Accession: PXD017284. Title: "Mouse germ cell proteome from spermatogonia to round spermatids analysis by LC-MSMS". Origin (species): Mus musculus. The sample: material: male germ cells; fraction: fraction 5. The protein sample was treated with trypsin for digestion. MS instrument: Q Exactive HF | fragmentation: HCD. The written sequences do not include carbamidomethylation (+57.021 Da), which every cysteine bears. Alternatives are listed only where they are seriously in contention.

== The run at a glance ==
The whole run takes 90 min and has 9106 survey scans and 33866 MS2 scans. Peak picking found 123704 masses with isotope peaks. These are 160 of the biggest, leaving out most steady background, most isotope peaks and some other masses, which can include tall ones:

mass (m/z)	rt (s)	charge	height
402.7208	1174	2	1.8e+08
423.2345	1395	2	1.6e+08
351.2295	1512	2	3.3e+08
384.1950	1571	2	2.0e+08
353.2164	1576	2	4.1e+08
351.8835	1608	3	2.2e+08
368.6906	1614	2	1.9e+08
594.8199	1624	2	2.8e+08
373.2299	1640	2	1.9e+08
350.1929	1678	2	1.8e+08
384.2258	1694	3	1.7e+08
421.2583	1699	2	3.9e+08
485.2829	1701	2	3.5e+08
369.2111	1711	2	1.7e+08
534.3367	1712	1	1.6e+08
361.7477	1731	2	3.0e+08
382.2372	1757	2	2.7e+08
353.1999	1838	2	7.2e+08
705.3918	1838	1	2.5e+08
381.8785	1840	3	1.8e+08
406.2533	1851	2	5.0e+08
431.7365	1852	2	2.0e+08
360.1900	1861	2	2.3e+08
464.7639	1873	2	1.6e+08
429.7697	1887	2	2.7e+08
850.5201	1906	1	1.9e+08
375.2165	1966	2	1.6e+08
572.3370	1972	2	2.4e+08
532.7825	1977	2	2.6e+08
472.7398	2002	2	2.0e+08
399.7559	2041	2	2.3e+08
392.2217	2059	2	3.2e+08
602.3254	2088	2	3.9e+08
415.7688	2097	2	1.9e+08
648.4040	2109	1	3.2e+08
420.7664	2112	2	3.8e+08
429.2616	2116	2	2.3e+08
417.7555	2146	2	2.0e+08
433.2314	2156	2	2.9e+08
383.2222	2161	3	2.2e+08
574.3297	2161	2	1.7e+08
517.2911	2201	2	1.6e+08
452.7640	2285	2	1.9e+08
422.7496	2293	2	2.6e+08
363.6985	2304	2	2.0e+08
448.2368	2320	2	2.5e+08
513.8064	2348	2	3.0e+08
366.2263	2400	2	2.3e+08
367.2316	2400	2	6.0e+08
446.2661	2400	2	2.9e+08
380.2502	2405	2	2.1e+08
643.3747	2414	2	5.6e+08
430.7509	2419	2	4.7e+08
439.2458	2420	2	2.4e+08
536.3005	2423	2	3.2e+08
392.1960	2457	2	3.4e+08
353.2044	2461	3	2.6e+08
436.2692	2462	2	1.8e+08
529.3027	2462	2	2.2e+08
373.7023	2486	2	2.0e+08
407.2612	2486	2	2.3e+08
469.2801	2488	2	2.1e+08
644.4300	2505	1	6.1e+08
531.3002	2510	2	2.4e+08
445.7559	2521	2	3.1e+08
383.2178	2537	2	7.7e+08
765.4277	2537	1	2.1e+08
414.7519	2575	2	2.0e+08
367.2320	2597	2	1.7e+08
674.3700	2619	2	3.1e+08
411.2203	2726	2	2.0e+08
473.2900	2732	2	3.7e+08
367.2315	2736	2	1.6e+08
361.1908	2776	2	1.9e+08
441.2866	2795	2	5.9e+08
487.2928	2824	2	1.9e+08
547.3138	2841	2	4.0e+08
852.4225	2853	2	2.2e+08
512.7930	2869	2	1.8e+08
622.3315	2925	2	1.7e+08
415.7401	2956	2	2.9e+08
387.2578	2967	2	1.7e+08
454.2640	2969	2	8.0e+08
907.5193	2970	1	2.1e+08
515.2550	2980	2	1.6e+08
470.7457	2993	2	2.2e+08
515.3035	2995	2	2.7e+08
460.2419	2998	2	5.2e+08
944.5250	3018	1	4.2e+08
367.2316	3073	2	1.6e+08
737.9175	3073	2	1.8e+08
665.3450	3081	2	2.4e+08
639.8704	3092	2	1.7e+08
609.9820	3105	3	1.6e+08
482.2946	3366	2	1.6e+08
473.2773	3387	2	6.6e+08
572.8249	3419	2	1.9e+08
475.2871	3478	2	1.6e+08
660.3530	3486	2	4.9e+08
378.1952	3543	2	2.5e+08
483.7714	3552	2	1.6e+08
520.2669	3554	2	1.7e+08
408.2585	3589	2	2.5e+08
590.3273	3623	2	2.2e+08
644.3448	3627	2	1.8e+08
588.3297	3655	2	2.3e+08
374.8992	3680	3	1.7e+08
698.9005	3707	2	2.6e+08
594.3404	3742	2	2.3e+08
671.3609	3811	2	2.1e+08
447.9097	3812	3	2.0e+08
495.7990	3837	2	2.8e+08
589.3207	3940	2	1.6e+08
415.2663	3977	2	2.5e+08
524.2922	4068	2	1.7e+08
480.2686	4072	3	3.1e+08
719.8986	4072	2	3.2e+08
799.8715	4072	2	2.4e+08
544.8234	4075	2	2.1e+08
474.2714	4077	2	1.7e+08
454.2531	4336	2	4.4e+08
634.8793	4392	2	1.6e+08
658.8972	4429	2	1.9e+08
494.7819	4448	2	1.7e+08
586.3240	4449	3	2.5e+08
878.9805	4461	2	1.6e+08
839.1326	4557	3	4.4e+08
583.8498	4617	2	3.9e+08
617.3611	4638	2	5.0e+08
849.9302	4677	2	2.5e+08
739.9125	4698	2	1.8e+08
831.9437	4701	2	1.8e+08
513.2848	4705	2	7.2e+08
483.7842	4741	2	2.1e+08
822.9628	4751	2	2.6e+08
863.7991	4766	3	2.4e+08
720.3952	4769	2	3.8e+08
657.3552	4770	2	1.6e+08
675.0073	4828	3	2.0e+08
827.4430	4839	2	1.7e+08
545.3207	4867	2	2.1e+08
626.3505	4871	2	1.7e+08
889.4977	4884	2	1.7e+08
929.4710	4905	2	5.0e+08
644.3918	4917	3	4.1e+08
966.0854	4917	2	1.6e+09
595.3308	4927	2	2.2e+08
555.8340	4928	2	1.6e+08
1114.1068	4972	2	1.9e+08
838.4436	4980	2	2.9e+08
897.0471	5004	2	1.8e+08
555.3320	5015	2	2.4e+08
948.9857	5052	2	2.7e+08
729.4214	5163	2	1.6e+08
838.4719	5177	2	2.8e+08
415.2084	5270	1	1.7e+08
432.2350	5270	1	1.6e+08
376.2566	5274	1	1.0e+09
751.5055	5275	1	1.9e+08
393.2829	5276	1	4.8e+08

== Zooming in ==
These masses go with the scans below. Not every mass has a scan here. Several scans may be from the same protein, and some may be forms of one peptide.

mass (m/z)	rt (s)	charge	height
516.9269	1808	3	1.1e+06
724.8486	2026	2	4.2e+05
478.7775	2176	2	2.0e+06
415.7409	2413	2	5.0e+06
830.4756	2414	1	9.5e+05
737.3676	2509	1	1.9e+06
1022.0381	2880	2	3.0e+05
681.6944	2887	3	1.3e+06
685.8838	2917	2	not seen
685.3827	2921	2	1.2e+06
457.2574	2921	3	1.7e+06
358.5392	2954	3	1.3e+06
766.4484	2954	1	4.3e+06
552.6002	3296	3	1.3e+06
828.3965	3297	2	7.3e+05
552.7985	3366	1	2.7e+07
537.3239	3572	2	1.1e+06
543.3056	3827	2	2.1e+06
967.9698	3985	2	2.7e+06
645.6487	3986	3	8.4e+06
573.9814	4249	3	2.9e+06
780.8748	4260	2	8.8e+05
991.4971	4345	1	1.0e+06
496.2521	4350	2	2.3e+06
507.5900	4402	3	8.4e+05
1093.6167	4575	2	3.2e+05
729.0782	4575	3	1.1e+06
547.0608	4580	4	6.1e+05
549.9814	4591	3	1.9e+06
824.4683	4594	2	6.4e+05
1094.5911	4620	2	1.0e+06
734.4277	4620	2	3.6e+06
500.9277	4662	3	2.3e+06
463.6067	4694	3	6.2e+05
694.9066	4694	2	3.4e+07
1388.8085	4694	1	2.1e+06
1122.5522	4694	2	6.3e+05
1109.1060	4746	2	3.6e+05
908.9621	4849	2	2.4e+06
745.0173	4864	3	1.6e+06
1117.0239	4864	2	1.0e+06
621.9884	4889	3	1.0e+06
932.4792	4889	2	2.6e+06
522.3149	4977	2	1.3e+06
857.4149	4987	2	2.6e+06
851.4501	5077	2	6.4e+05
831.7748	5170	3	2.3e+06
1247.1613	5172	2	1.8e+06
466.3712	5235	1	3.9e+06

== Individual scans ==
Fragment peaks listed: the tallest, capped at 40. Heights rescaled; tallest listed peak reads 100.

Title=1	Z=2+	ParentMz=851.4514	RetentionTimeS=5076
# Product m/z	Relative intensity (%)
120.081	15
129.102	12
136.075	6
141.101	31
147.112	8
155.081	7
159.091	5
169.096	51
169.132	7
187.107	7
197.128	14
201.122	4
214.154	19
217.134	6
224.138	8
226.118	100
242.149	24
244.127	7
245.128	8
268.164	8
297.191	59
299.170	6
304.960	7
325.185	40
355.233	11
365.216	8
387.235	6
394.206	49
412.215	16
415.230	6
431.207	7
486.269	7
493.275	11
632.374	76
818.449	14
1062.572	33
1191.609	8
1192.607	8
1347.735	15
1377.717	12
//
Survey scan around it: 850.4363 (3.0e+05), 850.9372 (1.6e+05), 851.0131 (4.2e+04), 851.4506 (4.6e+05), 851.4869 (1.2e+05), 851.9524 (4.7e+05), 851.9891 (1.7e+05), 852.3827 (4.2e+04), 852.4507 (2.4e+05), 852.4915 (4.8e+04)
Proposed peptides:
1. (+26.02)-AAGVSVEPFWPGLFAK - 0.90
Source protein: Large ribosomal subunit protein P1 (Rplp1, P47955)
Peak identities:
F immonium: 120.08
y_1-H2O: 129.10
a_2: 141.10
y_1: 147.11
internal PG: 155.08
W immonium: 159.09
b_2: 169.10
internal VS: 187.11
y_2-NH3: 201.12
internal PF-CO: 217.13
b_3: 226.12
internal GVS: 244.13
internal PF: 245.13
internal PGL: 268.16
a_4: 297.19
b_4: 325.19
y_3: 365.22
b_5-H2O: 394.21
b_5: 412.22
internal PGLF: 415.23
internal PFW: 431.21
internal PGLFA: 486.27
b_6-H2O: 493.28
y_6: 632.37
y_7: 818.45
y_9: 1062.57
y_10: 1191.61
y_10 M+1: 1192.61
y_12: 1377.72

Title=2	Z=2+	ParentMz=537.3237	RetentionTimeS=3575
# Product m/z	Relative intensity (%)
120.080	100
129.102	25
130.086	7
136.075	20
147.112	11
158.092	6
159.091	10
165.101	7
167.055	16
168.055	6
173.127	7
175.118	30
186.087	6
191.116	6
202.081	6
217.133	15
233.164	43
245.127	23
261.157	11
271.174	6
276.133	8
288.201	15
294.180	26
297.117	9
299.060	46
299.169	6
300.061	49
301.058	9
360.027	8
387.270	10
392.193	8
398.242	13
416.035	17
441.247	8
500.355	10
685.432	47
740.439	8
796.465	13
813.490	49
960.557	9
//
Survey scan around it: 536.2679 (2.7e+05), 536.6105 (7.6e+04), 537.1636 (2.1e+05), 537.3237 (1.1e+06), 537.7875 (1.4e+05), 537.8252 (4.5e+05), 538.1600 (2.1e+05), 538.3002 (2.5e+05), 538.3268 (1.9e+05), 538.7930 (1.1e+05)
Proposed peptides:
1. LFQGQLVLR - 0.99
Source protein: Ubiquitin carboxyl-terminal hydrolase 1 (Usp1, Q8BJQ2)
Peak identities:
F immonium: 120.08
y_1-NH3: 158.09
y_1: 175.12
internal QG: 186.09
a_2: 233.16
b_2: 261.16
y_2-NH3: 271.17
internal FQ: 276.13
y_2: 288.20
internal GQL: 299.17
y_3: 387.27
y_4: 500.36
y_6: 685.43
y_7-NH3: 796.47
y_7: 813.49
y_8: 960.56

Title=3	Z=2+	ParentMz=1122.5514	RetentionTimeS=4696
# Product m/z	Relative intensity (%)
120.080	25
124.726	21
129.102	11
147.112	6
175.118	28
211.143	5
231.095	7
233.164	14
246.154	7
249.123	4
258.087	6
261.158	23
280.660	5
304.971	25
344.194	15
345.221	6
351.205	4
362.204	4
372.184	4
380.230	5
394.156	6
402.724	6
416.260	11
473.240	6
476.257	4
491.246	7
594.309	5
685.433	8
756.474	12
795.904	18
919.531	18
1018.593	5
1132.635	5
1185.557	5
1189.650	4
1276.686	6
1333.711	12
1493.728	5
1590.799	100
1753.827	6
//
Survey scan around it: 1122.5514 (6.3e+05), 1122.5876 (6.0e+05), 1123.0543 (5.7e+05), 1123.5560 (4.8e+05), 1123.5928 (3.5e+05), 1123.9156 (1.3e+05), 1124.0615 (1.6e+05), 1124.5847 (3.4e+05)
Proposed peptides:
1. LFTEYPCGSGNVYAGVLAVAR - 0.99
Source protein: Interferon regulatory factor 2-binding protein 1 (Irf2bp1, Q8R3Y8)
Peak identities:
F immonium: 120.08
y_1: 175.12
internal TE: 231.10
a_2: 233.16
y_2: 246.15
internal FT: 249.12
internal PC: 258.09
b_2: 261.16
b_3-H2O: 344.19
y_3: 345.22
b_3: 362.20
internal TEY: 394.16
y_4: 416.26
b_4-H2O: 473.24
b_4: 491.25
y_7: 685.43
y_8: 756.47
y_16 2+: 795.90
y_9: 919.53
y_10: 1018.59
y_11: 1132.64
y_12: 1189.65
y_13: 1276.69
y_14: 1333.71
y_15: 1493.73
y_16: 1590.80
y_17: 1753.83

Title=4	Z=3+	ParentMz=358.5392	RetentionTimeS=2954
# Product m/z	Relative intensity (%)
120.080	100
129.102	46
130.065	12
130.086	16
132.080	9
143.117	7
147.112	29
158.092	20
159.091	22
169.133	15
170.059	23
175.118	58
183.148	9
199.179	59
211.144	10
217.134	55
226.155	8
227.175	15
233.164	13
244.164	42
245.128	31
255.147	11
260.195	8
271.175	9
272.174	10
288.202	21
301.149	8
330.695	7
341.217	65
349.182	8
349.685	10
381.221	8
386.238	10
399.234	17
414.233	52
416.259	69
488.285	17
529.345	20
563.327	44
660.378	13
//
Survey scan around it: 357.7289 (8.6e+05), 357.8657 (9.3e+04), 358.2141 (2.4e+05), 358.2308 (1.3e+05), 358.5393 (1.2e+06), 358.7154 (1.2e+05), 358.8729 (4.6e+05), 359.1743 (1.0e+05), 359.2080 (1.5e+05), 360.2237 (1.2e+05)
Proposed peptides:
1. KN(+0.98)GIPFQLR - 0.98
Source protein: Glutathione S-transferase theta-3 (Gstt3, Q99L20)
Peak identities:
F immonium: 120.08
y_1-NH3: 158.09
y_1: 175.12
internal IP-CO: 183.15
internal IP: 211.14
internal PF-CO: 217.13
internal PF: 245.13
y_2-NH3: 271.18
y_2: 288.20
b_3: 301.15
y_5 2+: 330.70
a_4: 386.24
y_3-NH3: 399.23
b_4: 414.23
y_3: 416.26
y_4: 563.33
y_5: 660.38

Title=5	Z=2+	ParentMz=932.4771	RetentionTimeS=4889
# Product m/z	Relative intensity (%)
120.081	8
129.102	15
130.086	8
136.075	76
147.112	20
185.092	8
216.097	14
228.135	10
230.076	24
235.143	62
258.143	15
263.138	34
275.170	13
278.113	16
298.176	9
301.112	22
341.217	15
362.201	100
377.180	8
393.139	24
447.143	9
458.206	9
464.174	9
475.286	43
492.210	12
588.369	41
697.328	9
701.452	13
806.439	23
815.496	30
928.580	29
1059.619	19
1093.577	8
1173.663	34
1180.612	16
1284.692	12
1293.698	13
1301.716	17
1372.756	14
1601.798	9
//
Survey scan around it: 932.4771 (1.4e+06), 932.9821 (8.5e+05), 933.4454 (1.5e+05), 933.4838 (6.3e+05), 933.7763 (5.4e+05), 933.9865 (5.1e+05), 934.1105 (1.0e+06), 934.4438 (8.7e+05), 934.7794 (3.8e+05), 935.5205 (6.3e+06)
Proposed peptides:
1. VYNDAQNMLNILISQK - 0.99
Source protein: Methionine synthase (Mtr, A6H5Y3)
Peak identities:
y_1-H2O: 129.10
y_1-NH3: 130.09
Y immonium: 136.08
y_1: 147.11
internal SQ: 216.10
internal LN: 228.14
internal ND: 230.08
a_2: 235.14
y_2-NH3: 258.14
b_2: 263.14
y_2: 275.17
internal YN: 278.11
internal NDA: 301.11
internal LNI: 341.22
y_3: 362.20
b_3: 377.18
internal YND: 393.14
internal YNDA: 464.17
y_4: 475.29
b_4: 492.21
y_5: 588.37
y_6: 701.45
y_7: 815.50
y_8: 928.58
y_9: 1059.62
y_10: 1173.66
y_11-NH3: 1284.69
y_11: 1301.72
y_12: 1372.76

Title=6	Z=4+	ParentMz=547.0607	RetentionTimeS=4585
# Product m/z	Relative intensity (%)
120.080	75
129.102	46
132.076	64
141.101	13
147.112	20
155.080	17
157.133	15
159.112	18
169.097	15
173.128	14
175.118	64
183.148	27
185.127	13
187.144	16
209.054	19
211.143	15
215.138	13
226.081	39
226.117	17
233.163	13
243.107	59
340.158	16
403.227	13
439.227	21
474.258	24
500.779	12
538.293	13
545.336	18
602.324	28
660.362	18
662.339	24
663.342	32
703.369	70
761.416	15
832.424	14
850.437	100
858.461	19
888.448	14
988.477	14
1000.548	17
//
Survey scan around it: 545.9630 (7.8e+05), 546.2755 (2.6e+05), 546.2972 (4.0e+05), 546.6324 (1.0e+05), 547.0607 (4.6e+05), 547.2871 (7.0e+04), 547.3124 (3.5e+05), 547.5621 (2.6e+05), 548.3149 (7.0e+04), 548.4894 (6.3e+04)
Proposed peptides:
1. LLHHLSDLALTLPTDAVSIR - 0.90
Source protein: N(6)-adenosine-methyltransferase catalytic subunit METTL3 (Mettl3, Q8C3P7)
Peak identities:
y_1: 175.12
b_9 2+: 500.78
y_5: 545.34
y_6: 660.36
y_7: 761.42
y_8: 858.46
b_9: 1000.55

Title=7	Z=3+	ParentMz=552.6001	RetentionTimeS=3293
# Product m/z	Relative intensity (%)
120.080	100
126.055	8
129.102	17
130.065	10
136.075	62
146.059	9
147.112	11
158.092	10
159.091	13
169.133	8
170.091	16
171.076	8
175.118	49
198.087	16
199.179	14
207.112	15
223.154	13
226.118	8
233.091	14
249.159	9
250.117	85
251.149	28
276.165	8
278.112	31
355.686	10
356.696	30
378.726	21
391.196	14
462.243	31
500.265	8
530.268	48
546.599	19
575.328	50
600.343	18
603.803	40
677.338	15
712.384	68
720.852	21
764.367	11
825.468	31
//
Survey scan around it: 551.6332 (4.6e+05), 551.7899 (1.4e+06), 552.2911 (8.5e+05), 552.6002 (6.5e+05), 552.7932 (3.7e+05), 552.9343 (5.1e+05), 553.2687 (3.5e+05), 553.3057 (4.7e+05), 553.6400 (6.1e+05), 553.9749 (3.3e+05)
Proposed peptides:
1. QSSFFGMDRPSQLR - 0.99
Source protein: GDP-fucose protein O-fucosyltransferase 1 (Pofut1, Q91ZW2)
Peak identities:
F immonium: 120.08
y_1-NH3: 158.09
y_1: 175.12
b_2-H2O: 198.09
y_6 2+: 378.73
y_9 2+: 530.27
p-H2O 3+: 546.60
y_5: 600.34
y_10 2+: 603.80
y_11 2+: 677.34
y_12 2+: 720.85
y_13 2+: 764.37
Probable co-eluting peptide: NYLHLWTR (2+, m/z 551.79): y_2 276.17, b_2 278.11, b_3 391.20, y_3 462.24, y_4 575.33, y_5 712.38, y_6 825.47

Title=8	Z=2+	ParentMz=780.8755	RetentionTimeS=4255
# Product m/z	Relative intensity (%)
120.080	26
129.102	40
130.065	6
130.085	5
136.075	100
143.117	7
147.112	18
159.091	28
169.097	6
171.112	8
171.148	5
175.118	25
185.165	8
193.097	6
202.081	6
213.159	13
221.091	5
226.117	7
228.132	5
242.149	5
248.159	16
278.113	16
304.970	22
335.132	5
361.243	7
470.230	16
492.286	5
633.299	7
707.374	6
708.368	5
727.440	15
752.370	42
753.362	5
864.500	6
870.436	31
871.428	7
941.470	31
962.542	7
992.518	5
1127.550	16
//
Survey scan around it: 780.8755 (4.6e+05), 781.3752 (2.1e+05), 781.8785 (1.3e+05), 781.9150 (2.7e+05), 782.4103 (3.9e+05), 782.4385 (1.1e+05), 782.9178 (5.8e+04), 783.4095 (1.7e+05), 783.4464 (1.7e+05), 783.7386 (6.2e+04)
Proposed peptides:
1. VGYNWAYNTMLTK - 0.99
Source protein: GATOR1 complex protein DEPDC5 (Depdc5, P61460)
Peak identities:
a_2: 129.10
y_1-NH3: 130.09
Y immonium: 136.08
y_1: 147.11
W immonium: 159.09
internal GY-CO: 193.10
internal GY: 221.09
y_2: 248.16
internal YN: 278.11
internal GYN: 335.13
y_3: 361.24
y_4: 492.29
y_6: 707.37
y_7: 870.44
y_8: 941.47
y_9: 1127.55

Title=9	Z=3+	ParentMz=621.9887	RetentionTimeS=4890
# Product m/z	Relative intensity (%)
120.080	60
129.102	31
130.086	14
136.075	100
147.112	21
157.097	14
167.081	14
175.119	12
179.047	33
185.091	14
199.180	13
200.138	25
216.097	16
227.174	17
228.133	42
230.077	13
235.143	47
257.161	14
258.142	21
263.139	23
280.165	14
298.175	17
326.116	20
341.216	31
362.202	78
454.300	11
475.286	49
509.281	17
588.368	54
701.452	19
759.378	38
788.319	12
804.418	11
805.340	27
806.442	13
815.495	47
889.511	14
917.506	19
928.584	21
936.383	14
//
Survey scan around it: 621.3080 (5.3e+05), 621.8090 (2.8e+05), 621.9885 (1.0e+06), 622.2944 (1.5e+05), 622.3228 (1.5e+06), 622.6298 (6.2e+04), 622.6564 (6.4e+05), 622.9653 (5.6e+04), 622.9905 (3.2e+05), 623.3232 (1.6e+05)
Same neutral mass as scan 5, at another charge and at about the same time. The peaks in common include scan 5's b_2, y_1, y_3, y_4, y_5, y_6, y_7 and y_8.
Proposed peptides:
1. VYNDAQNMLNILISQK - 0.99
Source protein: Methionine synthase (Mtr, A6H5Y3)
Peak identities:
y_1-H2O: 129.10
y_1-NH3: 130.09
Y immonium: 136.08
y_1: 147.11
internal IL-CO: 199.18
internal LN-CO: 200.14
internal SQ: 216.10
internal IL: 227.17
internal LN: 228.13
internal ND: 230.08
a_2: 235.14
y_2-H2O: 257.16
y_2-NH3: 258.14
b_2: 263.14
internal LNI: 341.22
y_3: 362.20
internal LNIL: 454.30
y_4: 475.29
y_5: 588.37
y_6: 701.45
b_7-NH3: 788.32
b_7: 805.34
y_7: 815.50
y_8: 928.58
b_8: 936.38

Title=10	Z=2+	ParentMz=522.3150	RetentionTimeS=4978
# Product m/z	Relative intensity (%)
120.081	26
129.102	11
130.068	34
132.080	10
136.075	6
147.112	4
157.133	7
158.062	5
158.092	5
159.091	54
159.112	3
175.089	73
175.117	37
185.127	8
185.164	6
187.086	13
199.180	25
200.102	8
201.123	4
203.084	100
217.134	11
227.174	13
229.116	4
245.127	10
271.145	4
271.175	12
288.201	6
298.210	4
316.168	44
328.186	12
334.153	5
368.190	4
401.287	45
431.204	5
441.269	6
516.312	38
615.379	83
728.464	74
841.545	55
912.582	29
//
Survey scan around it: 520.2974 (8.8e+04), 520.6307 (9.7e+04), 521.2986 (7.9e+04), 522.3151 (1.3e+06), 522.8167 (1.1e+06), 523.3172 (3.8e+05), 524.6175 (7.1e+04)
Proposed peptides:
1. MALLVDLLR - 0.99
Source protein: ATPase PAAT (Paat, Q9D2Q3)
Peak identities:
internal AL-CO: 157.13
y_1-NH3: 158.09
a_2: 175.09
y_1: 175.12
internal AL: 185.13
internal LL-CO: 199.18
internal DL-CO: 201.12
b_2: 203.08
internal LL: 227.17
internal DL: 229.12
y_2-NH3: 271.18
y_2: 288.20
internal ALL: 298.21
b_3: 316.17
internal LVD: 328.19
y_3: 401.29
internal LLVD: 441.27
y_4: 516.31
y_5: 615.38
y_6: 728.46
y_7: 841.55
y_8: 912.58

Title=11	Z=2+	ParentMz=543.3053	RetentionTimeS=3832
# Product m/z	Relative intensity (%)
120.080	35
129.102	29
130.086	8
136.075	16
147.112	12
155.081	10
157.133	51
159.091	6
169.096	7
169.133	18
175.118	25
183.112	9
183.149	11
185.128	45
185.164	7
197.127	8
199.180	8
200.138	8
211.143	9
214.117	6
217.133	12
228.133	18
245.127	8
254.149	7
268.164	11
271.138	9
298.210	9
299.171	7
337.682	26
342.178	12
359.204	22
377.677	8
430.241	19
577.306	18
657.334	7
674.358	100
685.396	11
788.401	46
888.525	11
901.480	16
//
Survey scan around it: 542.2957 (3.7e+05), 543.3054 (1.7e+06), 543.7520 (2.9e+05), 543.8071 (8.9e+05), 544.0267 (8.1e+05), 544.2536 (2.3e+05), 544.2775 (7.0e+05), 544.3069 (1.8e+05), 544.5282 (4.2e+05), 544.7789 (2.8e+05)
Proposed peptides:
1. ALINPFAPSR - 0.99
Source protein: GATOR1 complex protein DEPDC5 (Depdc5, P61460)
Peak identities:
F immonium: 120.08
a_2: 157.13
internal AP: 169.10
y_1: 175.12
b_2: 185.13
internal IN-CO: 200.14
internal PF-CO: 217.13
internal IN: 228.13
internal PF: 245.13
b_3: 298.21
y_6 2+: 337.68
y_3-NH3: 342.18
y_3: 359.20
y_4: 430.24
y_5: 577.31
y_6-NH3: 657.33
y_6: 674.36
y_7: 788.40
y_8: 901.48

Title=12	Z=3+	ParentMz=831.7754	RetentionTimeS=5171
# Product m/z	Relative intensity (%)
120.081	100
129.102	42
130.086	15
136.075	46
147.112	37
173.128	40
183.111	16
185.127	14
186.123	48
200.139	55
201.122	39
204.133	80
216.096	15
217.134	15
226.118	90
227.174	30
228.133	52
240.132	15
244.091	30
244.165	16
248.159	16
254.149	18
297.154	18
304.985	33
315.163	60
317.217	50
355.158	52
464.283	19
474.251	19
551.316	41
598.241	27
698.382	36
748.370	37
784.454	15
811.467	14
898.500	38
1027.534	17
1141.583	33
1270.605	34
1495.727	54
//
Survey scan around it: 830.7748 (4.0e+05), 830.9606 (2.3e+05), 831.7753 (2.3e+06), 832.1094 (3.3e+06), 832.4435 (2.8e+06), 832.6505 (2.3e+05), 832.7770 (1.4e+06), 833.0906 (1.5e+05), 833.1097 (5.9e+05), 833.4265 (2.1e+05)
Proposed peptides:
1. VTNVGSLLLTPQENESLFSFLGK - 0.99
Source protein: Actin nucleation-promoting factor WASL (Wasl, Q91YD9)
Peak identities:
F immonium: 120.08
y_1-H2O: 129.10
y_1-NH3: 130.09
y_1: 147.11
a_2: 173.13
b_2-H2O: 183.11
y_2-H2O: 186.12
b_2: 201.12
y_2: 204.13
internal TN: 216.10
internal PQ: 226.12
internal LL: 227.17
internal EN: 244.09
b_3-H2O: 297.15
b_3: 315.16
y_3: 317.22
internal PQE: 355.16
y_4: 464.28
y_5: 551.32
internal PQENE: 598.24
y_6: 698.38
y_13 2+: 748.37
b_8: 784.45
y_7: 811.47
y_8: 898.50
y_9: 1027.53
y_10: 1141.58
y_13: 1495.73

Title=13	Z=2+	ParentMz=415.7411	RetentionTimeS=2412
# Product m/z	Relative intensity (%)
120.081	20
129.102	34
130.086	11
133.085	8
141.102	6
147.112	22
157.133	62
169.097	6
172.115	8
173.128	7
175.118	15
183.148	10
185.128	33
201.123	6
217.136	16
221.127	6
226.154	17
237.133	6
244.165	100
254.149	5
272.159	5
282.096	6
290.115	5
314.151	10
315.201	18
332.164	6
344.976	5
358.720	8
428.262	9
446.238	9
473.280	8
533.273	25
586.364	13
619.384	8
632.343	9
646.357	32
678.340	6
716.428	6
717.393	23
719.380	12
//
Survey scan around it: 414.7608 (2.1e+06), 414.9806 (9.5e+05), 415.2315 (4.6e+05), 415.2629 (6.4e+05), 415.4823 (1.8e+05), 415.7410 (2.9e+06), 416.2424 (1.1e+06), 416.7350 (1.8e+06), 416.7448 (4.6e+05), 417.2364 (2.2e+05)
Proposed peptides:
1. LALSMAPK - 0.99
Source protein: Protein FAM193A (Fam193a, Q3UMC7)
Peak identities:
y_1-H2O: 129.10
y_1-NH3: 130.09
internal AP-CO: 141.10
y_1: 147.11
a_2: 157.13
internal AP: 169.10
internal LS-CO: 173.13
b_2: 185.13
internal LS: 201.12
y_2-H2O: 226.15
y_2: 244.17
internal ALS-H2O: 254.15
internal ALS: 272.16
internal SMA: 290.12
internal LSM-H2O: 314.15
y_3: 315.20
internal LSM: 332.16
y_4: 446.24
y_5: 533.27
y_6: 646.36
y_7: 717.39

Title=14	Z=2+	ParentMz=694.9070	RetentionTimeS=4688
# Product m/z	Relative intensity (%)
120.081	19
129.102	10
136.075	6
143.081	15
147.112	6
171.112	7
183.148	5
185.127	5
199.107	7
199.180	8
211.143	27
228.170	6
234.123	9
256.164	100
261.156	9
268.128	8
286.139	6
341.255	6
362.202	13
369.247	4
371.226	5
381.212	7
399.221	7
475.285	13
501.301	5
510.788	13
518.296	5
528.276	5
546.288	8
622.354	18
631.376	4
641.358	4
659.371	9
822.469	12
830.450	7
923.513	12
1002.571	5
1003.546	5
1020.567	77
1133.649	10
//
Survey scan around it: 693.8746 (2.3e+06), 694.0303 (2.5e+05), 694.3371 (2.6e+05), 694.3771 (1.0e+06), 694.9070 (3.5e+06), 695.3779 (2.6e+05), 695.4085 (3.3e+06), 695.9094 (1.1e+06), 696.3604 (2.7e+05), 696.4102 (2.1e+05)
Proposed peptides:
1. AAILPTSIFLTNK - 0.99
Source protein: Protein arginine N-methyltransferase 5 (Prmt5, Q8CIG8)
Peak identities:
F immonium: 120.08
y_1-H2O: 129.10
b_2: 143.08
y_1: 147.11
internal PT-CO: 171.11
internal LP-CO: 183.15
internal AI: 185.13
internal PT: 199.11
internal LP: 211.14
a_3: 228.17
b_3: 256.16
y_2: 261.16
internal PTS-H2O: 268.13
internal PTS: 286.14
a_4: 341.26
y_3: 362.20
b_4: 369.25
internal LPTS: 399.22
y_4: 475.29
y_9 2+: 510.79
internal PTSIF: 546.29
y_5: 622.35
internal PTSIFL: 659.37
y_7: 822.47
y_8: 923.51
y_9-NH3: 1003.55
y_9: 1020.57
y_10: 1133.65

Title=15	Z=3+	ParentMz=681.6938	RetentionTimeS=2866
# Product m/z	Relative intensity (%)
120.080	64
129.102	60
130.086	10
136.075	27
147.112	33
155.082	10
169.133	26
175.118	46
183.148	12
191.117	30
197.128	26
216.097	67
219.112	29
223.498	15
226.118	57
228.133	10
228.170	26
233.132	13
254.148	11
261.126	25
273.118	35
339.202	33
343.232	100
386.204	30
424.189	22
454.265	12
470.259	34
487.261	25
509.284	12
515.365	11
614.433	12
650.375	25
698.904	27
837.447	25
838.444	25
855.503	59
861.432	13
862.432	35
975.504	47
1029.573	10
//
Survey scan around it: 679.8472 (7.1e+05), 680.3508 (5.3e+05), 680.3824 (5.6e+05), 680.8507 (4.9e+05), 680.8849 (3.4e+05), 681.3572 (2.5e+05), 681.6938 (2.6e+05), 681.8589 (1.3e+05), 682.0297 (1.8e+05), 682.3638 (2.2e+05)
Proposed peptides:
1. MSATQQPPPHIPVQVVGTR - 0.60
Source protein: Polyhomeotic-like protein 1 (Phc1, Q64028), if the peptide is right
Peak identities:
y_1: 175.12
y_12 2+: 650.38
y_13 2+: 698.90
y_8: 855.50

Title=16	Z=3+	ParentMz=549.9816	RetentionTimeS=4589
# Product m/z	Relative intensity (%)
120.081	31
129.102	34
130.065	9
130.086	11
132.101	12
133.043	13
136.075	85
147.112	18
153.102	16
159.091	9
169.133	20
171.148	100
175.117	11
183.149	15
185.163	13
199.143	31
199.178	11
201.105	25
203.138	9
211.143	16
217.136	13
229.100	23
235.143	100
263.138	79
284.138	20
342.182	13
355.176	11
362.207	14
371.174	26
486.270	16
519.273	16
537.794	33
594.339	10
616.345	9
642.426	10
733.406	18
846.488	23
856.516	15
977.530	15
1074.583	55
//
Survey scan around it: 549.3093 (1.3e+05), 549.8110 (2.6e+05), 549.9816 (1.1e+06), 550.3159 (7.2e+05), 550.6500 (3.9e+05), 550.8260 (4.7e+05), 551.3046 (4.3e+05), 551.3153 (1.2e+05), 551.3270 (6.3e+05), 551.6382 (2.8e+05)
Proposed peptides:
1. VVYVLPMLTIKEDK - 0.99
Source protein: Leucine--tRNA ligase, cytoplasmic (Lars1, Q8BMJ2)
Peak identities:
y_1-H2O: 129.10
y_1-NH3: 130.09
Y immonium: 136.08
y_1: 147.11
a_2: 171.15
internal LP-CO: 183.15
b_2: 199.14
internal PM-CO: 201.11
internal LP: 211.14
internal PM: 229.10
internal VY-CO: 235.14
internal VY: 263.14
internal LPM: 342.18
b_3: 362.21
y_4: 519.27
y_9 2+: 537.79
y_10 2+: 594.34
y_6: 733.41
y_7: 846.49
y_8: 977.53
y_9: 1074.58

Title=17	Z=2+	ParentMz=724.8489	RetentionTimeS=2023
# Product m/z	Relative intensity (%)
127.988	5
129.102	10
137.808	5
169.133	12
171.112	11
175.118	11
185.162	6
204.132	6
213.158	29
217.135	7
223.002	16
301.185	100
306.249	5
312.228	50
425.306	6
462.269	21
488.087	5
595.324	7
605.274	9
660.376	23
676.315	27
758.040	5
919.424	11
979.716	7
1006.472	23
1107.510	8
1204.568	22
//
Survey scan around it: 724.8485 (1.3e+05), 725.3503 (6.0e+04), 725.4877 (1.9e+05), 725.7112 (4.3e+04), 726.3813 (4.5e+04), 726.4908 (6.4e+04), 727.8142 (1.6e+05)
Proposed peptides:
1. LMPTSSGVAGACAAR - 0.99
Source protein: Achaete-scute homolog 2 (Ascl2, O35885)
Peak identities:
y_1: 175.12
a_2: 217.14
y_6: 605.27
y_7: 676.32
y_10: 919.42
y_11: 1006.47
y_12: 1107.51
y_13: 1204.57

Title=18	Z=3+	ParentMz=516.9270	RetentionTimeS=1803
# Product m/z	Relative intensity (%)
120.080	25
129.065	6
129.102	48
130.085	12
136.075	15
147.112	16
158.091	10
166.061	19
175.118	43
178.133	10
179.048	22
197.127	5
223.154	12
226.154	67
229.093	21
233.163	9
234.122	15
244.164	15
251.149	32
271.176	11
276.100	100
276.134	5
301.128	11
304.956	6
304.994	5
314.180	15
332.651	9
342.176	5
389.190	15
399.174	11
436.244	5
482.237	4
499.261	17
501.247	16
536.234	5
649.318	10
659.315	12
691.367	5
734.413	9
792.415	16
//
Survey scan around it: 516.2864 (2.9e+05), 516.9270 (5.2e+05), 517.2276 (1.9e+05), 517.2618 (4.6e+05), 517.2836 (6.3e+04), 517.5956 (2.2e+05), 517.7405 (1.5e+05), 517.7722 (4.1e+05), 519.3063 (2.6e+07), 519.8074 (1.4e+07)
Proposed peptides:
1. LHNFHQLSAPKPC - 0.99
Source protein: Protein arginine N-methyltransferase 5 (Prmt5, Q8CIG8)
Peak identities:
F immonium: 120.08
y_1: 179.05
a_2: 223.15
b_2: 251.15
y_2: 276.10
b_6 2+: 389.19
internal HNF: 399.17
y_4: 501.25
internal HNFH: 536.23
b_5: 649.32
y_6: 659.32

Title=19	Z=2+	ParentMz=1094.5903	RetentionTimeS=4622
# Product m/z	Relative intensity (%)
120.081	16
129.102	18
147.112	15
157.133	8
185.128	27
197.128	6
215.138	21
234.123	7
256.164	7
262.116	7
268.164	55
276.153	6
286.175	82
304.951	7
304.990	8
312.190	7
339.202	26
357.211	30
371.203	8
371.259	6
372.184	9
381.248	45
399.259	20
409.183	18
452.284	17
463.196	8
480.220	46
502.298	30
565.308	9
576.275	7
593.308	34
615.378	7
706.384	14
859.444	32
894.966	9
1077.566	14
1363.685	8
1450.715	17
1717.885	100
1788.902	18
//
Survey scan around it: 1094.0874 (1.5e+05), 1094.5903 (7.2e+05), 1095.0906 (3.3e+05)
Proposed peptides:
1. ALTLAPGLSPARPLFGSDFEK isolated at M+1 - 0.90
Source protein: Interferon regulatory factor 2-binding protein 1 (Irf2bp1, Q8R3Y8)
Peak identities:
F immonium: 120.08
y_1-H2O: 129.10
y_1: 147.11
a_2: 157.13
b_2: 185.13
internal LT-H2O: 197.13
internal LT: 215.14
b_3-H2O: 268.16
y_2: 276.15
b_3: 286.18
internal LAPG: 339.20
b_4-H2O: 381.25
b_4: 399.26
b_5-H2O: 452.28
y_16 2+: 859.44
y_17 2+: 894.97
y_12: 1363.69
y_13: 1450.72
y_16: 1717.89
y_17: 1788.90

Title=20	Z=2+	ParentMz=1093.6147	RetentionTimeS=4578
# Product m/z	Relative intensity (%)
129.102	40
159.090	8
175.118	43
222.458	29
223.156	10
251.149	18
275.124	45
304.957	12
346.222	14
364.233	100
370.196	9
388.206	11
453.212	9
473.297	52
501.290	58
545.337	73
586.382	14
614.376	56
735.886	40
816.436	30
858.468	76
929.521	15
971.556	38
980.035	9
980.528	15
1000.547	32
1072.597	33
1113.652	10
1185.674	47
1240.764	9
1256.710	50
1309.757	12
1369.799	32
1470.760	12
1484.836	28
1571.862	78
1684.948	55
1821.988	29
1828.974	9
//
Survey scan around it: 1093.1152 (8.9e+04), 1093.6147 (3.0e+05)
Proposed peptides:
1. LLHHLSDLALTLPTDAVSIR isolated at M+1 - 0.99
Source protein: N(6)-adenosine-methyltransferase catalytic subunit METTL3 (Mettl3, Q8C3P7)
Peak identities:
y_1: 175.12
internal LH-CO: 223.16
internal LH: 251.15
internal HH: 275.12
b_3-H2O: 346.22
b_3: 364.23
internal LHH: 388.21
a_4: 473.30
b_4: 501.29
y_5: 545.34
a_5: 586.38
b_5: 614.38
b_7: 816.44
y_8: 858.47
b_8: 929.52
y_9: 971.56
y_18 2+: 980.04
b_9: 1000.55
y_10: 1072.60
b_10: 1113.65
y_11: 1185.67
y_12: 1256.71
b_12-H2O: 1309.76
y_13: 1369.80
y_14: 1484.84
y_15: 1571.86
y_16: 1684.95
y_17: 1821.99

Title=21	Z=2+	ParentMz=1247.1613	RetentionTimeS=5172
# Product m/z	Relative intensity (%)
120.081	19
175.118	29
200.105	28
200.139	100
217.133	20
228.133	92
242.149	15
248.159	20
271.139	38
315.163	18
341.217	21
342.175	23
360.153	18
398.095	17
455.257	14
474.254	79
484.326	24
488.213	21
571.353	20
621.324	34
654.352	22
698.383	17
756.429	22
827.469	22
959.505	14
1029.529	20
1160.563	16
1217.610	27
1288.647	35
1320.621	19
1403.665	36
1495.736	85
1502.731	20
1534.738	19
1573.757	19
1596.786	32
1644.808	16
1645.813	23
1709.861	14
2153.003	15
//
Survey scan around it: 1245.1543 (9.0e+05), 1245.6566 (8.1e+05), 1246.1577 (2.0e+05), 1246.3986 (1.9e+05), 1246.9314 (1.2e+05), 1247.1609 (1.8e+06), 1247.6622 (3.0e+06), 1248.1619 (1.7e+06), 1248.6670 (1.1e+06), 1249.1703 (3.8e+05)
Same neutral mass as scan 12, at another charge and at about the same time. Shared peaks include that scan's b_3, y_6 and y_13.
Proposed peptides:
1. VTNVGSLLLTPQENESLFSFLGK - 0.60
Source protein: Actin nucleation-promoting factor WASL (Wasl, Q91YD9), if the peptide is right
Peak identities:
F immonium: 120.08
b_3: 315.16
b_7-NH3: 654.35
y_6: 698.38
y_17-H2O 2+: 959.51
y_13: 1495.74
y_14: 1596.79
y_15: 1709.86

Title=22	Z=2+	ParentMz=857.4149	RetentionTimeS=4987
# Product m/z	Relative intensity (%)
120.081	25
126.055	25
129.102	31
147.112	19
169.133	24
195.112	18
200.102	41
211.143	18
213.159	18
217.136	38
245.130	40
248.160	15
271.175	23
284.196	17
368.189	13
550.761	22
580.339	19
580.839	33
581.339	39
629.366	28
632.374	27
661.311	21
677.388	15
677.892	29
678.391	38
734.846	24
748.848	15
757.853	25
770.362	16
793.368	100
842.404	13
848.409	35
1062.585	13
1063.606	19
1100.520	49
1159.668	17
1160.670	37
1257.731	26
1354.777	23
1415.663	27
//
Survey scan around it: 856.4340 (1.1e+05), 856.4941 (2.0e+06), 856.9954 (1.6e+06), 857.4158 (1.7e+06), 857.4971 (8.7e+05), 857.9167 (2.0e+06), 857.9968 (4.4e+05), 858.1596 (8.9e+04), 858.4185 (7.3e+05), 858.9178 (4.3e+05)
Proposed peptides: no peptide assigned

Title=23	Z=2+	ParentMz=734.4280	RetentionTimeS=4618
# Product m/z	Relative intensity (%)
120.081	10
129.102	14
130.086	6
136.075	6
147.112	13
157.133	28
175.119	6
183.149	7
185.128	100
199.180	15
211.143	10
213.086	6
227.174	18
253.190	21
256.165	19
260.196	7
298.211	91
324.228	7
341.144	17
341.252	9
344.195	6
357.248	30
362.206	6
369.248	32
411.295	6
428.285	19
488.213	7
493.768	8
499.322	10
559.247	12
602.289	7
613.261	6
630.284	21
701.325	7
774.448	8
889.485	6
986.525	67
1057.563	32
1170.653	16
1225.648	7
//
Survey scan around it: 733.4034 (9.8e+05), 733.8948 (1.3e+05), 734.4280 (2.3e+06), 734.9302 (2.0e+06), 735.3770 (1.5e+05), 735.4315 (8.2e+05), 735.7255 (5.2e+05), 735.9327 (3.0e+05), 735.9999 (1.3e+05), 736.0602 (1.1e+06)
Proposed peptides:
1. IALLAPDQFAAPLK - 0.99
Source protein: Sister chromatid cohesion protein PDS5 homolog B (Pds5b, Q4VA53)
Peak identities:
F immonium: 120.08
y_1-H2O: 129.10
y_1-NH3: 130.09
y_1: 147.11
a_2: 157.13
internal PL-CO: 183.15
b_2: 185.13
internal LL-CO: 199.18
internal PL: 211.14
internal PD: 213.09
internal LL: 227.17
y_2: 260.20
b_3: 298.21
internal PDQ: 341.14
y_3: 357.25
internal ALLA: 369.25
b_4: 411.30
y_4: 428.29
internal PDQF: 488.21
y_9 2+: 493.77
y_5: 499.32
internal PDQFA: 559.25
internal PDQFAA: 630.28
y_7: 774.45
y_9: 986.53
y_10: 1057.56
y_11: 1170.65

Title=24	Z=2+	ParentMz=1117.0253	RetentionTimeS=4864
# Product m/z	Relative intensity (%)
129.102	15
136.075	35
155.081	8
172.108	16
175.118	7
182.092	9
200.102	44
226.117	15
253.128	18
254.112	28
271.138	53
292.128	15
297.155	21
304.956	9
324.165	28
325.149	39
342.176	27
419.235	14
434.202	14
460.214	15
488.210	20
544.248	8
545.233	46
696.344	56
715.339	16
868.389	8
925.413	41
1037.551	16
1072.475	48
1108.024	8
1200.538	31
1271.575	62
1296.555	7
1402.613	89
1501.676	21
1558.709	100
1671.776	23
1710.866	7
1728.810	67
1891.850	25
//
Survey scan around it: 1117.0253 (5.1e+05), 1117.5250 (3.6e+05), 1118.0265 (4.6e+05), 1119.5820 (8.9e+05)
Proposed peptides:
1. QAAAYGLGVMAQFGGDNYRPF - 0.99
Source protein: Importin-5 (Ipo5, Q8BKC5)
Peak identities:
Y immonium: 136.08
a_2: 172.11
b_2-H2O: 182.09
b_2: 200.10
b_3-H2O: 253.13
b_3-NH3: 254.11
b_3: 271.14
internal AYG: 292.13
b_4-H2O: 324.17
b_4-NH3: 325.15
b_4: 342.18
y_3: 419.24
b_5-NH3: 488.21
b_6-H2O: 544.25
b_6-NH3: 545.23
y_5: 696.34
b_8-NH3: 715.34
y_7: 868.39
y_8: 925.41
y_9: 1072.48
p-H2O 2+: 1108.02
y_10: 1200.54
y_11: 1271.58
y_12: 1402.61
y_13: 1501.68
y_14: 1558.71
y_15: 1671.78
y_16: 1728.81
y_17: 1891.85

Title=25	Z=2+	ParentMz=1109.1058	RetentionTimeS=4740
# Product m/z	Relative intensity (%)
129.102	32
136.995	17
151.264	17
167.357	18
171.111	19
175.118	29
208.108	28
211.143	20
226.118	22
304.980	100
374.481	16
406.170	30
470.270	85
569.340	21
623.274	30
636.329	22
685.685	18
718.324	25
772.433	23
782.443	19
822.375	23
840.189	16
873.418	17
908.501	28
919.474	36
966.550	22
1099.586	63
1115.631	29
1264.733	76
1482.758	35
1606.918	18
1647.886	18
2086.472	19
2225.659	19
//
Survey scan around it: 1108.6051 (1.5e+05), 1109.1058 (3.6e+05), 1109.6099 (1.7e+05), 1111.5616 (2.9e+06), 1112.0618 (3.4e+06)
Proposed peptides:
1. QPGSAQAQALGLAQLAAAVPTPR isolated at M+1 - 0.90
Source protein: Polyhomeotic-like protein 1 (Phc1, Q64028)
Peak identities:
internal LG: 171.11
y_1: 175.12
b_2-H2O: 208.11
b_2: 226.12
y_4: 470.27
y_5: 569.34
b_7-NH3: 623.27
y_8: 782.44
b_9-NH3: 822.38
y_13: 1264.73
b_18: 1647.89

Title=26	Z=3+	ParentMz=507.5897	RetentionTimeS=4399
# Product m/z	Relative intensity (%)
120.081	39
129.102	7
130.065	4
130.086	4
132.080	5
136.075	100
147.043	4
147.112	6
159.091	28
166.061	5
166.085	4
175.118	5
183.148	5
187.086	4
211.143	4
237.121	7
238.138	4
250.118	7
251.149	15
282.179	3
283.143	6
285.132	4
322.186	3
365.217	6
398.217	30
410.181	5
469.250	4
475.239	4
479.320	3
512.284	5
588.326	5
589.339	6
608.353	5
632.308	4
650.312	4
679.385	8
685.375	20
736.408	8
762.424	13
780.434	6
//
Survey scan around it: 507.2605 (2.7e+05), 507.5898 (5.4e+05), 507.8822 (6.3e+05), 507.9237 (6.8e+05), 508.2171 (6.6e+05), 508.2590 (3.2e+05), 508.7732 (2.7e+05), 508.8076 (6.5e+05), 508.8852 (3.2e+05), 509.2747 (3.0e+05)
Proposed peptides:
1. KDAATYWPLNWR - 0.90
Source protein: Putative E3 ubiquitin-protein ligase UBR7 (Ubr7, Q8BU04)
Peak identities:
Y immonium: 136.08
W immonium: 159.09
y_1: 175.12
internal PL-CO: 183.15
internal PL: 211.14
y_3: 475.24
y_4: 588.33
b_6: 650.31
y_5: 685.38

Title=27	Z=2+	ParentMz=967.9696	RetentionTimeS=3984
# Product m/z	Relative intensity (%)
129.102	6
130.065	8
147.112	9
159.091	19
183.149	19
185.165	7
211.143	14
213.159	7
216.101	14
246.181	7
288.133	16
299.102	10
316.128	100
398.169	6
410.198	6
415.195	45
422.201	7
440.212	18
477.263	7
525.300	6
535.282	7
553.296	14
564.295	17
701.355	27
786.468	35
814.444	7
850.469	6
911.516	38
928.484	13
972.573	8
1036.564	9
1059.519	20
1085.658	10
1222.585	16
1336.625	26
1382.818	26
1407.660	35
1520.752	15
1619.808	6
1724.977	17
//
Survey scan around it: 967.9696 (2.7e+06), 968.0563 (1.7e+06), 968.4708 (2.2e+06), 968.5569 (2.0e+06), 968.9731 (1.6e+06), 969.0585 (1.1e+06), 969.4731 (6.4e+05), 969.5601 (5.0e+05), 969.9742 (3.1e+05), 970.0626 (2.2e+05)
Proposed peptides:
1. WEVIANYMNIHSSSGVK - 0.99
Source protein: DnaJ homolog subfamily C member 2 (Dnajc2, P54103)
Peak identities:
y_1-H2O: 129.10
y_1: 147.11
W immonium: 159.09
internal VI-CO: 185.17
internal VI: 213.16
y_2: 246.18
a_2: 288.13
b_2: 316.13
b_3: 415.20
y_5: 477.26
y_6: 564.30
y_7: 701.36
y_8: 814.44
y_9: 928.48
y_10: 1059.52
y_11: 1222.59
y_12: 1336.63
y_13: 1407.66
y_14: 1520.75
y_15: 1619.81
Probable co-eluting peptide: IPPSSAPTVLSVPAGTTIVK (2+, m/z 968.06): b_2 211.14, b_6 553.30, y_8 786.47, y_10 972.57, y_11 1085.66, y_14 1382.82, y_18 1724.98

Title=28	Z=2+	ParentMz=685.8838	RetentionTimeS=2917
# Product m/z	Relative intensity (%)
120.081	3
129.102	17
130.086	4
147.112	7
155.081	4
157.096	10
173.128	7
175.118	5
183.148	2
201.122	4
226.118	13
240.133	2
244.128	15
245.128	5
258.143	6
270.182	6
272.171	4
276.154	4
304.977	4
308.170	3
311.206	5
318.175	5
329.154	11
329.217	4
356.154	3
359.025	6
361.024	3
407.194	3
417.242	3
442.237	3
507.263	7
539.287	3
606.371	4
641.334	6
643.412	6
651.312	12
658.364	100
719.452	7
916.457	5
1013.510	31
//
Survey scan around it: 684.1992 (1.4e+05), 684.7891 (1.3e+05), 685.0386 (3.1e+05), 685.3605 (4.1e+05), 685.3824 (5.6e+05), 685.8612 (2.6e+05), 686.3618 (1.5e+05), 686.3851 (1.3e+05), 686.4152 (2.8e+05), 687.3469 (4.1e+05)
Proposed peptides:
1. KAVGHLIPFMEK isolated at M+1 - 0.90
Source protein: Methionine synthase (Mtr, A6H5Y3)
Peak identities:
F immonium: 120.08
y_1-H2O: 129.10
y_1-NH3: 130.09
y_1: 147.11
y_2-H2O: 258.14
y_2: 276.15
y_3: 407.19
b_6: 606.37
y_5: 651.31
b_7: 719.45

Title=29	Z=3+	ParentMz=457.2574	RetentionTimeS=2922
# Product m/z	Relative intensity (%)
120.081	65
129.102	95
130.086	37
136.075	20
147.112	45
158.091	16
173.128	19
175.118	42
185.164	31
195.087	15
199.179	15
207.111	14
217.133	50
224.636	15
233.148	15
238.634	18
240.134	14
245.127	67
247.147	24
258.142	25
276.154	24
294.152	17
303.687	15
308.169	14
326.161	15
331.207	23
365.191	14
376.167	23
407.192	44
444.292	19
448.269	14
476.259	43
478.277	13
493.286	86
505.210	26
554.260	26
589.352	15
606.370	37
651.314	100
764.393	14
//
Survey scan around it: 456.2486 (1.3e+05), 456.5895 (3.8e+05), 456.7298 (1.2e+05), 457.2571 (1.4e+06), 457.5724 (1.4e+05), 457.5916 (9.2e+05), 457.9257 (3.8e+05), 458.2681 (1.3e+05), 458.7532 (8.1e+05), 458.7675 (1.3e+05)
Proposed peptides:
1. KAVGHLIPFMEK - 0.99
Source protein: Methionine synthase (Mtr, A6H5Y3)
Peak identities:
F immonium: 120.08
y_1-H2O: 129.10
y_1-NH3: 130.09
y_1: 147.11
internal GH: 195.09
internal PF-CO: 217.13
b_5-NH3 2+: 238.63
internal PF: 245.13
b_5 2+: 247.15
y_2-H2O: 258.14
y_2: 276.15
internal VGH: 294.15
b_6 2+: 303.69
internal GHL: 308.17
y_5 2+: 326.16
internal AVGH: 365.19
internal PFM: 376.17
y_3: 407.19
b_5-NH3: 476.26
b_5: 493.29
internal PFME: 505.21
y_4: 554.26
b_6: 606.37
y_5: 651.31
y_6: 764.39

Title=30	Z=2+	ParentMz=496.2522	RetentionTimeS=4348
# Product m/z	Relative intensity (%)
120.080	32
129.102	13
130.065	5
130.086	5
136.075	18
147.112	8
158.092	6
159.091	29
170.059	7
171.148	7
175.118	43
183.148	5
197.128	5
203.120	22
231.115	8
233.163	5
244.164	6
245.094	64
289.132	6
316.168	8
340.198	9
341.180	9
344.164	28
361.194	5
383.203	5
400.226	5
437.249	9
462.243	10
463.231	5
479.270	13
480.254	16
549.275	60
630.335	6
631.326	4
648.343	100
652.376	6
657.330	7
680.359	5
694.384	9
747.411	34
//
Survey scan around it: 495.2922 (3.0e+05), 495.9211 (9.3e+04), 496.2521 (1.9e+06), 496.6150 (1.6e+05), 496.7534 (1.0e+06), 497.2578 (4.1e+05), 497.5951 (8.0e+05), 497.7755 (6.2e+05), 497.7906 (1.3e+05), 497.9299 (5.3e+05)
Proposed peptides:
1. (+42.01)-AMVVSTWR - 0.99
Source protein: COUP transcription factor 2 (Nr2f2, P43135)
Peak identities:
y_1-NH3: 158.09
W immonium: 159.09
y_1: 175.12
internal MV-CO: 203.12
internal MV: 231.12
b_2: 245.09
a_3: 316.17
b_3: 344.16
y_2: 361.19
y_3: 462.24
y_4: 549.28
y_5-H2O: 630.34
y_5: 648.34
y_6: 747.41

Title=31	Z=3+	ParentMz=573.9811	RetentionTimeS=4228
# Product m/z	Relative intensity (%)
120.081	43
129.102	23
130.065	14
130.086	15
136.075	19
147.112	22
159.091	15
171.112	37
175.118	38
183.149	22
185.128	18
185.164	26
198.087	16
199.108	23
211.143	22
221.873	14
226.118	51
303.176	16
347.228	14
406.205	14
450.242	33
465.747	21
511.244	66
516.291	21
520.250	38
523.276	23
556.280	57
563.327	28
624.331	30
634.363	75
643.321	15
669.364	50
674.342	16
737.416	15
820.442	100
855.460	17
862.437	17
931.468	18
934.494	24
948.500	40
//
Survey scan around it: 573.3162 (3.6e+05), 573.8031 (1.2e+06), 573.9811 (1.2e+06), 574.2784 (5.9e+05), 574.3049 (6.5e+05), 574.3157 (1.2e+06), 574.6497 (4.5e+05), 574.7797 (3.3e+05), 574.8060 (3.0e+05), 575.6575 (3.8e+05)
Proposed peptides:
1. LPIGDQLQSVLGSAGHK - 0.90
Source protein: ATPase PAAT (Paat, Q9D2Q3)
Peak identities:
y_1-H2O: 129.10
y_1-NH3: 130.09
y_1: 147.11
a_2: 183.15
b_2: 211.14
internal PIGDQ: 511.24
y_6: 556.28
b_6: 624.33
y_7: 669.36
b_7: 737.42
y_9: 855.46
b_9-H2O: 934.49

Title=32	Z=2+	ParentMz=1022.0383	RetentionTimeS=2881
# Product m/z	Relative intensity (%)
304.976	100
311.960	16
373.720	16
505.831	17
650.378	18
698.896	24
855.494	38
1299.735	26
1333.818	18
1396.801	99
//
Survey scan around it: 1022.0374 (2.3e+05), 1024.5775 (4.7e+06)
Proposed peptides:
1. MSATQQPPPHIPVQVVGTR - 0.60
Source protein: Polyhomeotic-like protein 1 (Phc1, Q64028), if the peptide is right
Peak identities:
y_12 2+: 650.38
y_13 2+: 698.90
y_8: 855.49
y_12: 1299.74
y_13: 1396.80

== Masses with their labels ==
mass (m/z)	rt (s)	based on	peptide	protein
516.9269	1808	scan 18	LHNFHQLSAPKPC	Prmt5
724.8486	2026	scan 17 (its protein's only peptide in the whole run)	LMPTSSGVAGACAAR	Ascl2 (rests on one peptide)
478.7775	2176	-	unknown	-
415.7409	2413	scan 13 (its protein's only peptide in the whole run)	LALSMAPK	Fam193a (rests on one peptide)
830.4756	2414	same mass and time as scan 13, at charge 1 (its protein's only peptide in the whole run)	LALSMAPK	Fam193a (rests on one peptide)
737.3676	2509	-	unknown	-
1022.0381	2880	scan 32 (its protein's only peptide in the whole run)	MSATQQPPPHIPVQVVGTR (uncertain)	Phc1, if the peptide is right (rests on one peptide)
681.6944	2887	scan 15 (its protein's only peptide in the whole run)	MSATQQPPPHIPVQVVGTR (uncertain)	Phc1, if the peptide is right (rests on one peptide)
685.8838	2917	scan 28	KAVGHLIPFMEK isolated at M+1	Mtr
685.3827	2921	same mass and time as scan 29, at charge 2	KAVGHLIPFMEK	Mtr
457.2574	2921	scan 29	KAVGHLIPFMEK	Mtr
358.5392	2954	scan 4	KN(+0.98)GIPFQLR	Gstt3
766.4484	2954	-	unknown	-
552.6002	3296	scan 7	QSSFFGMDRPSQLR	Pofut1
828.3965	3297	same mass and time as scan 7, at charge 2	QSSFFGMDRPSQLR	Pofut1
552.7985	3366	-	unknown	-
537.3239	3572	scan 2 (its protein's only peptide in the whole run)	LFQGQLVLR	Usp1 (rests on one peptide)
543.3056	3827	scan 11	ALINPFAPSR	Depdc5
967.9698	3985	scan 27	WEVIANYMNIHSSSGVK	Dnajc2
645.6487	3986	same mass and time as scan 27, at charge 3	WEVIANYMNIHSSSGVK	Dnajc2
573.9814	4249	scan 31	LPIGDQLQSVLGSAGHK	Paat
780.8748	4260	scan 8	VGYNWAYNTMLTK	Depdc5
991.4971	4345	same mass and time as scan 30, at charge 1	(+42.01)-AMVVSTWR	Nr2f2
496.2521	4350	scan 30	(+42.01)-AMVVSTWR	Nr2f2
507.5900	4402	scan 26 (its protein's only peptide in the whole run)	KDAATYWPLNWR	Ubr7 (rests on one peptide)
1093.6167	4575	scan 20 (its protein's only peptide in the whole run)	LLHHLSDLALTLPTDAVSIR isolated at M+1	Mettl3 (rests on one peptide)
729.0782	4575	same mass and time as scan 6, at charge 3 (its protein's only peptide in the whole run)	LLHHLSDLALTLPTDAVSIR	Mettl3 (rests on one peptide)
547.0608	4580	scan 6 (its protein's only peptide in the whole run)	LLHHLSDLALTLPTDAVSIR	Mettl3 (rests on one peptide)
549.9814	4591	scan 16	VVYVLPMLTIKEDK	Lars1
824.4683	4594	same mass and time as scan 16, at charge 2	VVYVLPMLTIKEDK	Lars1
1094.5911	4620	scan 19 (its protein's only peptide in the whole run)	ALTLAPGLSPARPLFGSDFEK isolated at M+1	Irf2bp1 (rests on one peptide)
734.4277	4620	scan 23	IALLAPDQFAAPLK	Pds5b
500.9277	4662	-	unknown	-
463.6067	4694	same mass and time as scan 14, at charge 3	AAILPTSIFLTNK	Prmt5
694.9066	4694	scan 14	AAILPTSIFLTNK	Prmt5
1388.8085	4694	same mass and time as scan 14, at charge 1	AAILPTSIFLTNK	Prmt5
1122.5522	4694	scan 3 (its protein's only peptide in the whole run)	LFTEYPCGSGNVYAGVLAVAR	Irf2bp1 (rests on one peptide)
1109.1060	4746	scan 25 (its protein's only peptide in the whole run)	QPGSAQAQALGLAQLAAAVPTPR isolated at M+1	Phc1 (rests on one peptide)
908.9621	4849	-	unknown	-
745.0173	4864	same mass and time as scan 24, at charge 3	QAAAYGLGVMAQFGGDNYRPF	Ipo5
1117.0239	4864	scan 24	QAAAYGLGVMAQFGGDNYRPF	Ipo5
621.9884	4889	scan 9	VYNDAQNMLNILISQK	Mtr
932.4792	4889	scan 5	VYNDAQNMLNILISQK	Mtr
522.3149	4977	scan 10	MALLVDLLR	Paat
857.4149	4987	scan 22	unknown	-
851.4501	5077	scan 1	(+26.02)-AAGVSVEPFWPGLFAK	Rplp1
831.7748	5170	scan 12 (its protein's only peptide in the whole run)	VTNVGSLLLTPQENESLFSFLGK	Wasl (rests on one peptide)
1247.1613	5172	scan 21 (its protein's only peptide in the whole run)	VTNVGSLLLTPQENESLFSFLGK (uncertain)	Wasl, if the peptide is right (rests on one peptide)
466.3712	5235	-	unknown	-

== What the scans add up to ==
- Scans 3 and 19: 2 peptides of Interferon regulatory factor 2-binding protein 1 (Irf2bp1, Q8R3Y8). These scans cover residues 178-198 and 274-294 of its 584 residues.
- Scans 5, 9, 28 and 29: 2 peptides of Methionine synthase (Mtr, A6H5Y3). These scans cover residues 730-741 and 997-1012 of its 1253 residues.
- Scans 8 and 11: 2 peptides of GATOR1 complex protein DEPDC5 (Depdc5, P61460). These scans cover residues 596-605 and 1532-1544 of its 1591 residues.
- Scans 10 and 31: 2 peptides of ATPase PAAT (Paat, Q9D2Q3). These scans cover residues 219-235 and 411-419 of its 444 residues.
- Scans 14 and 18: 2 peptides of Protein arginine N-methyltransferase 5 (Prmt5, Q8CIG8). These scans cover residues 228-240 and 506-518 of its 637 residues.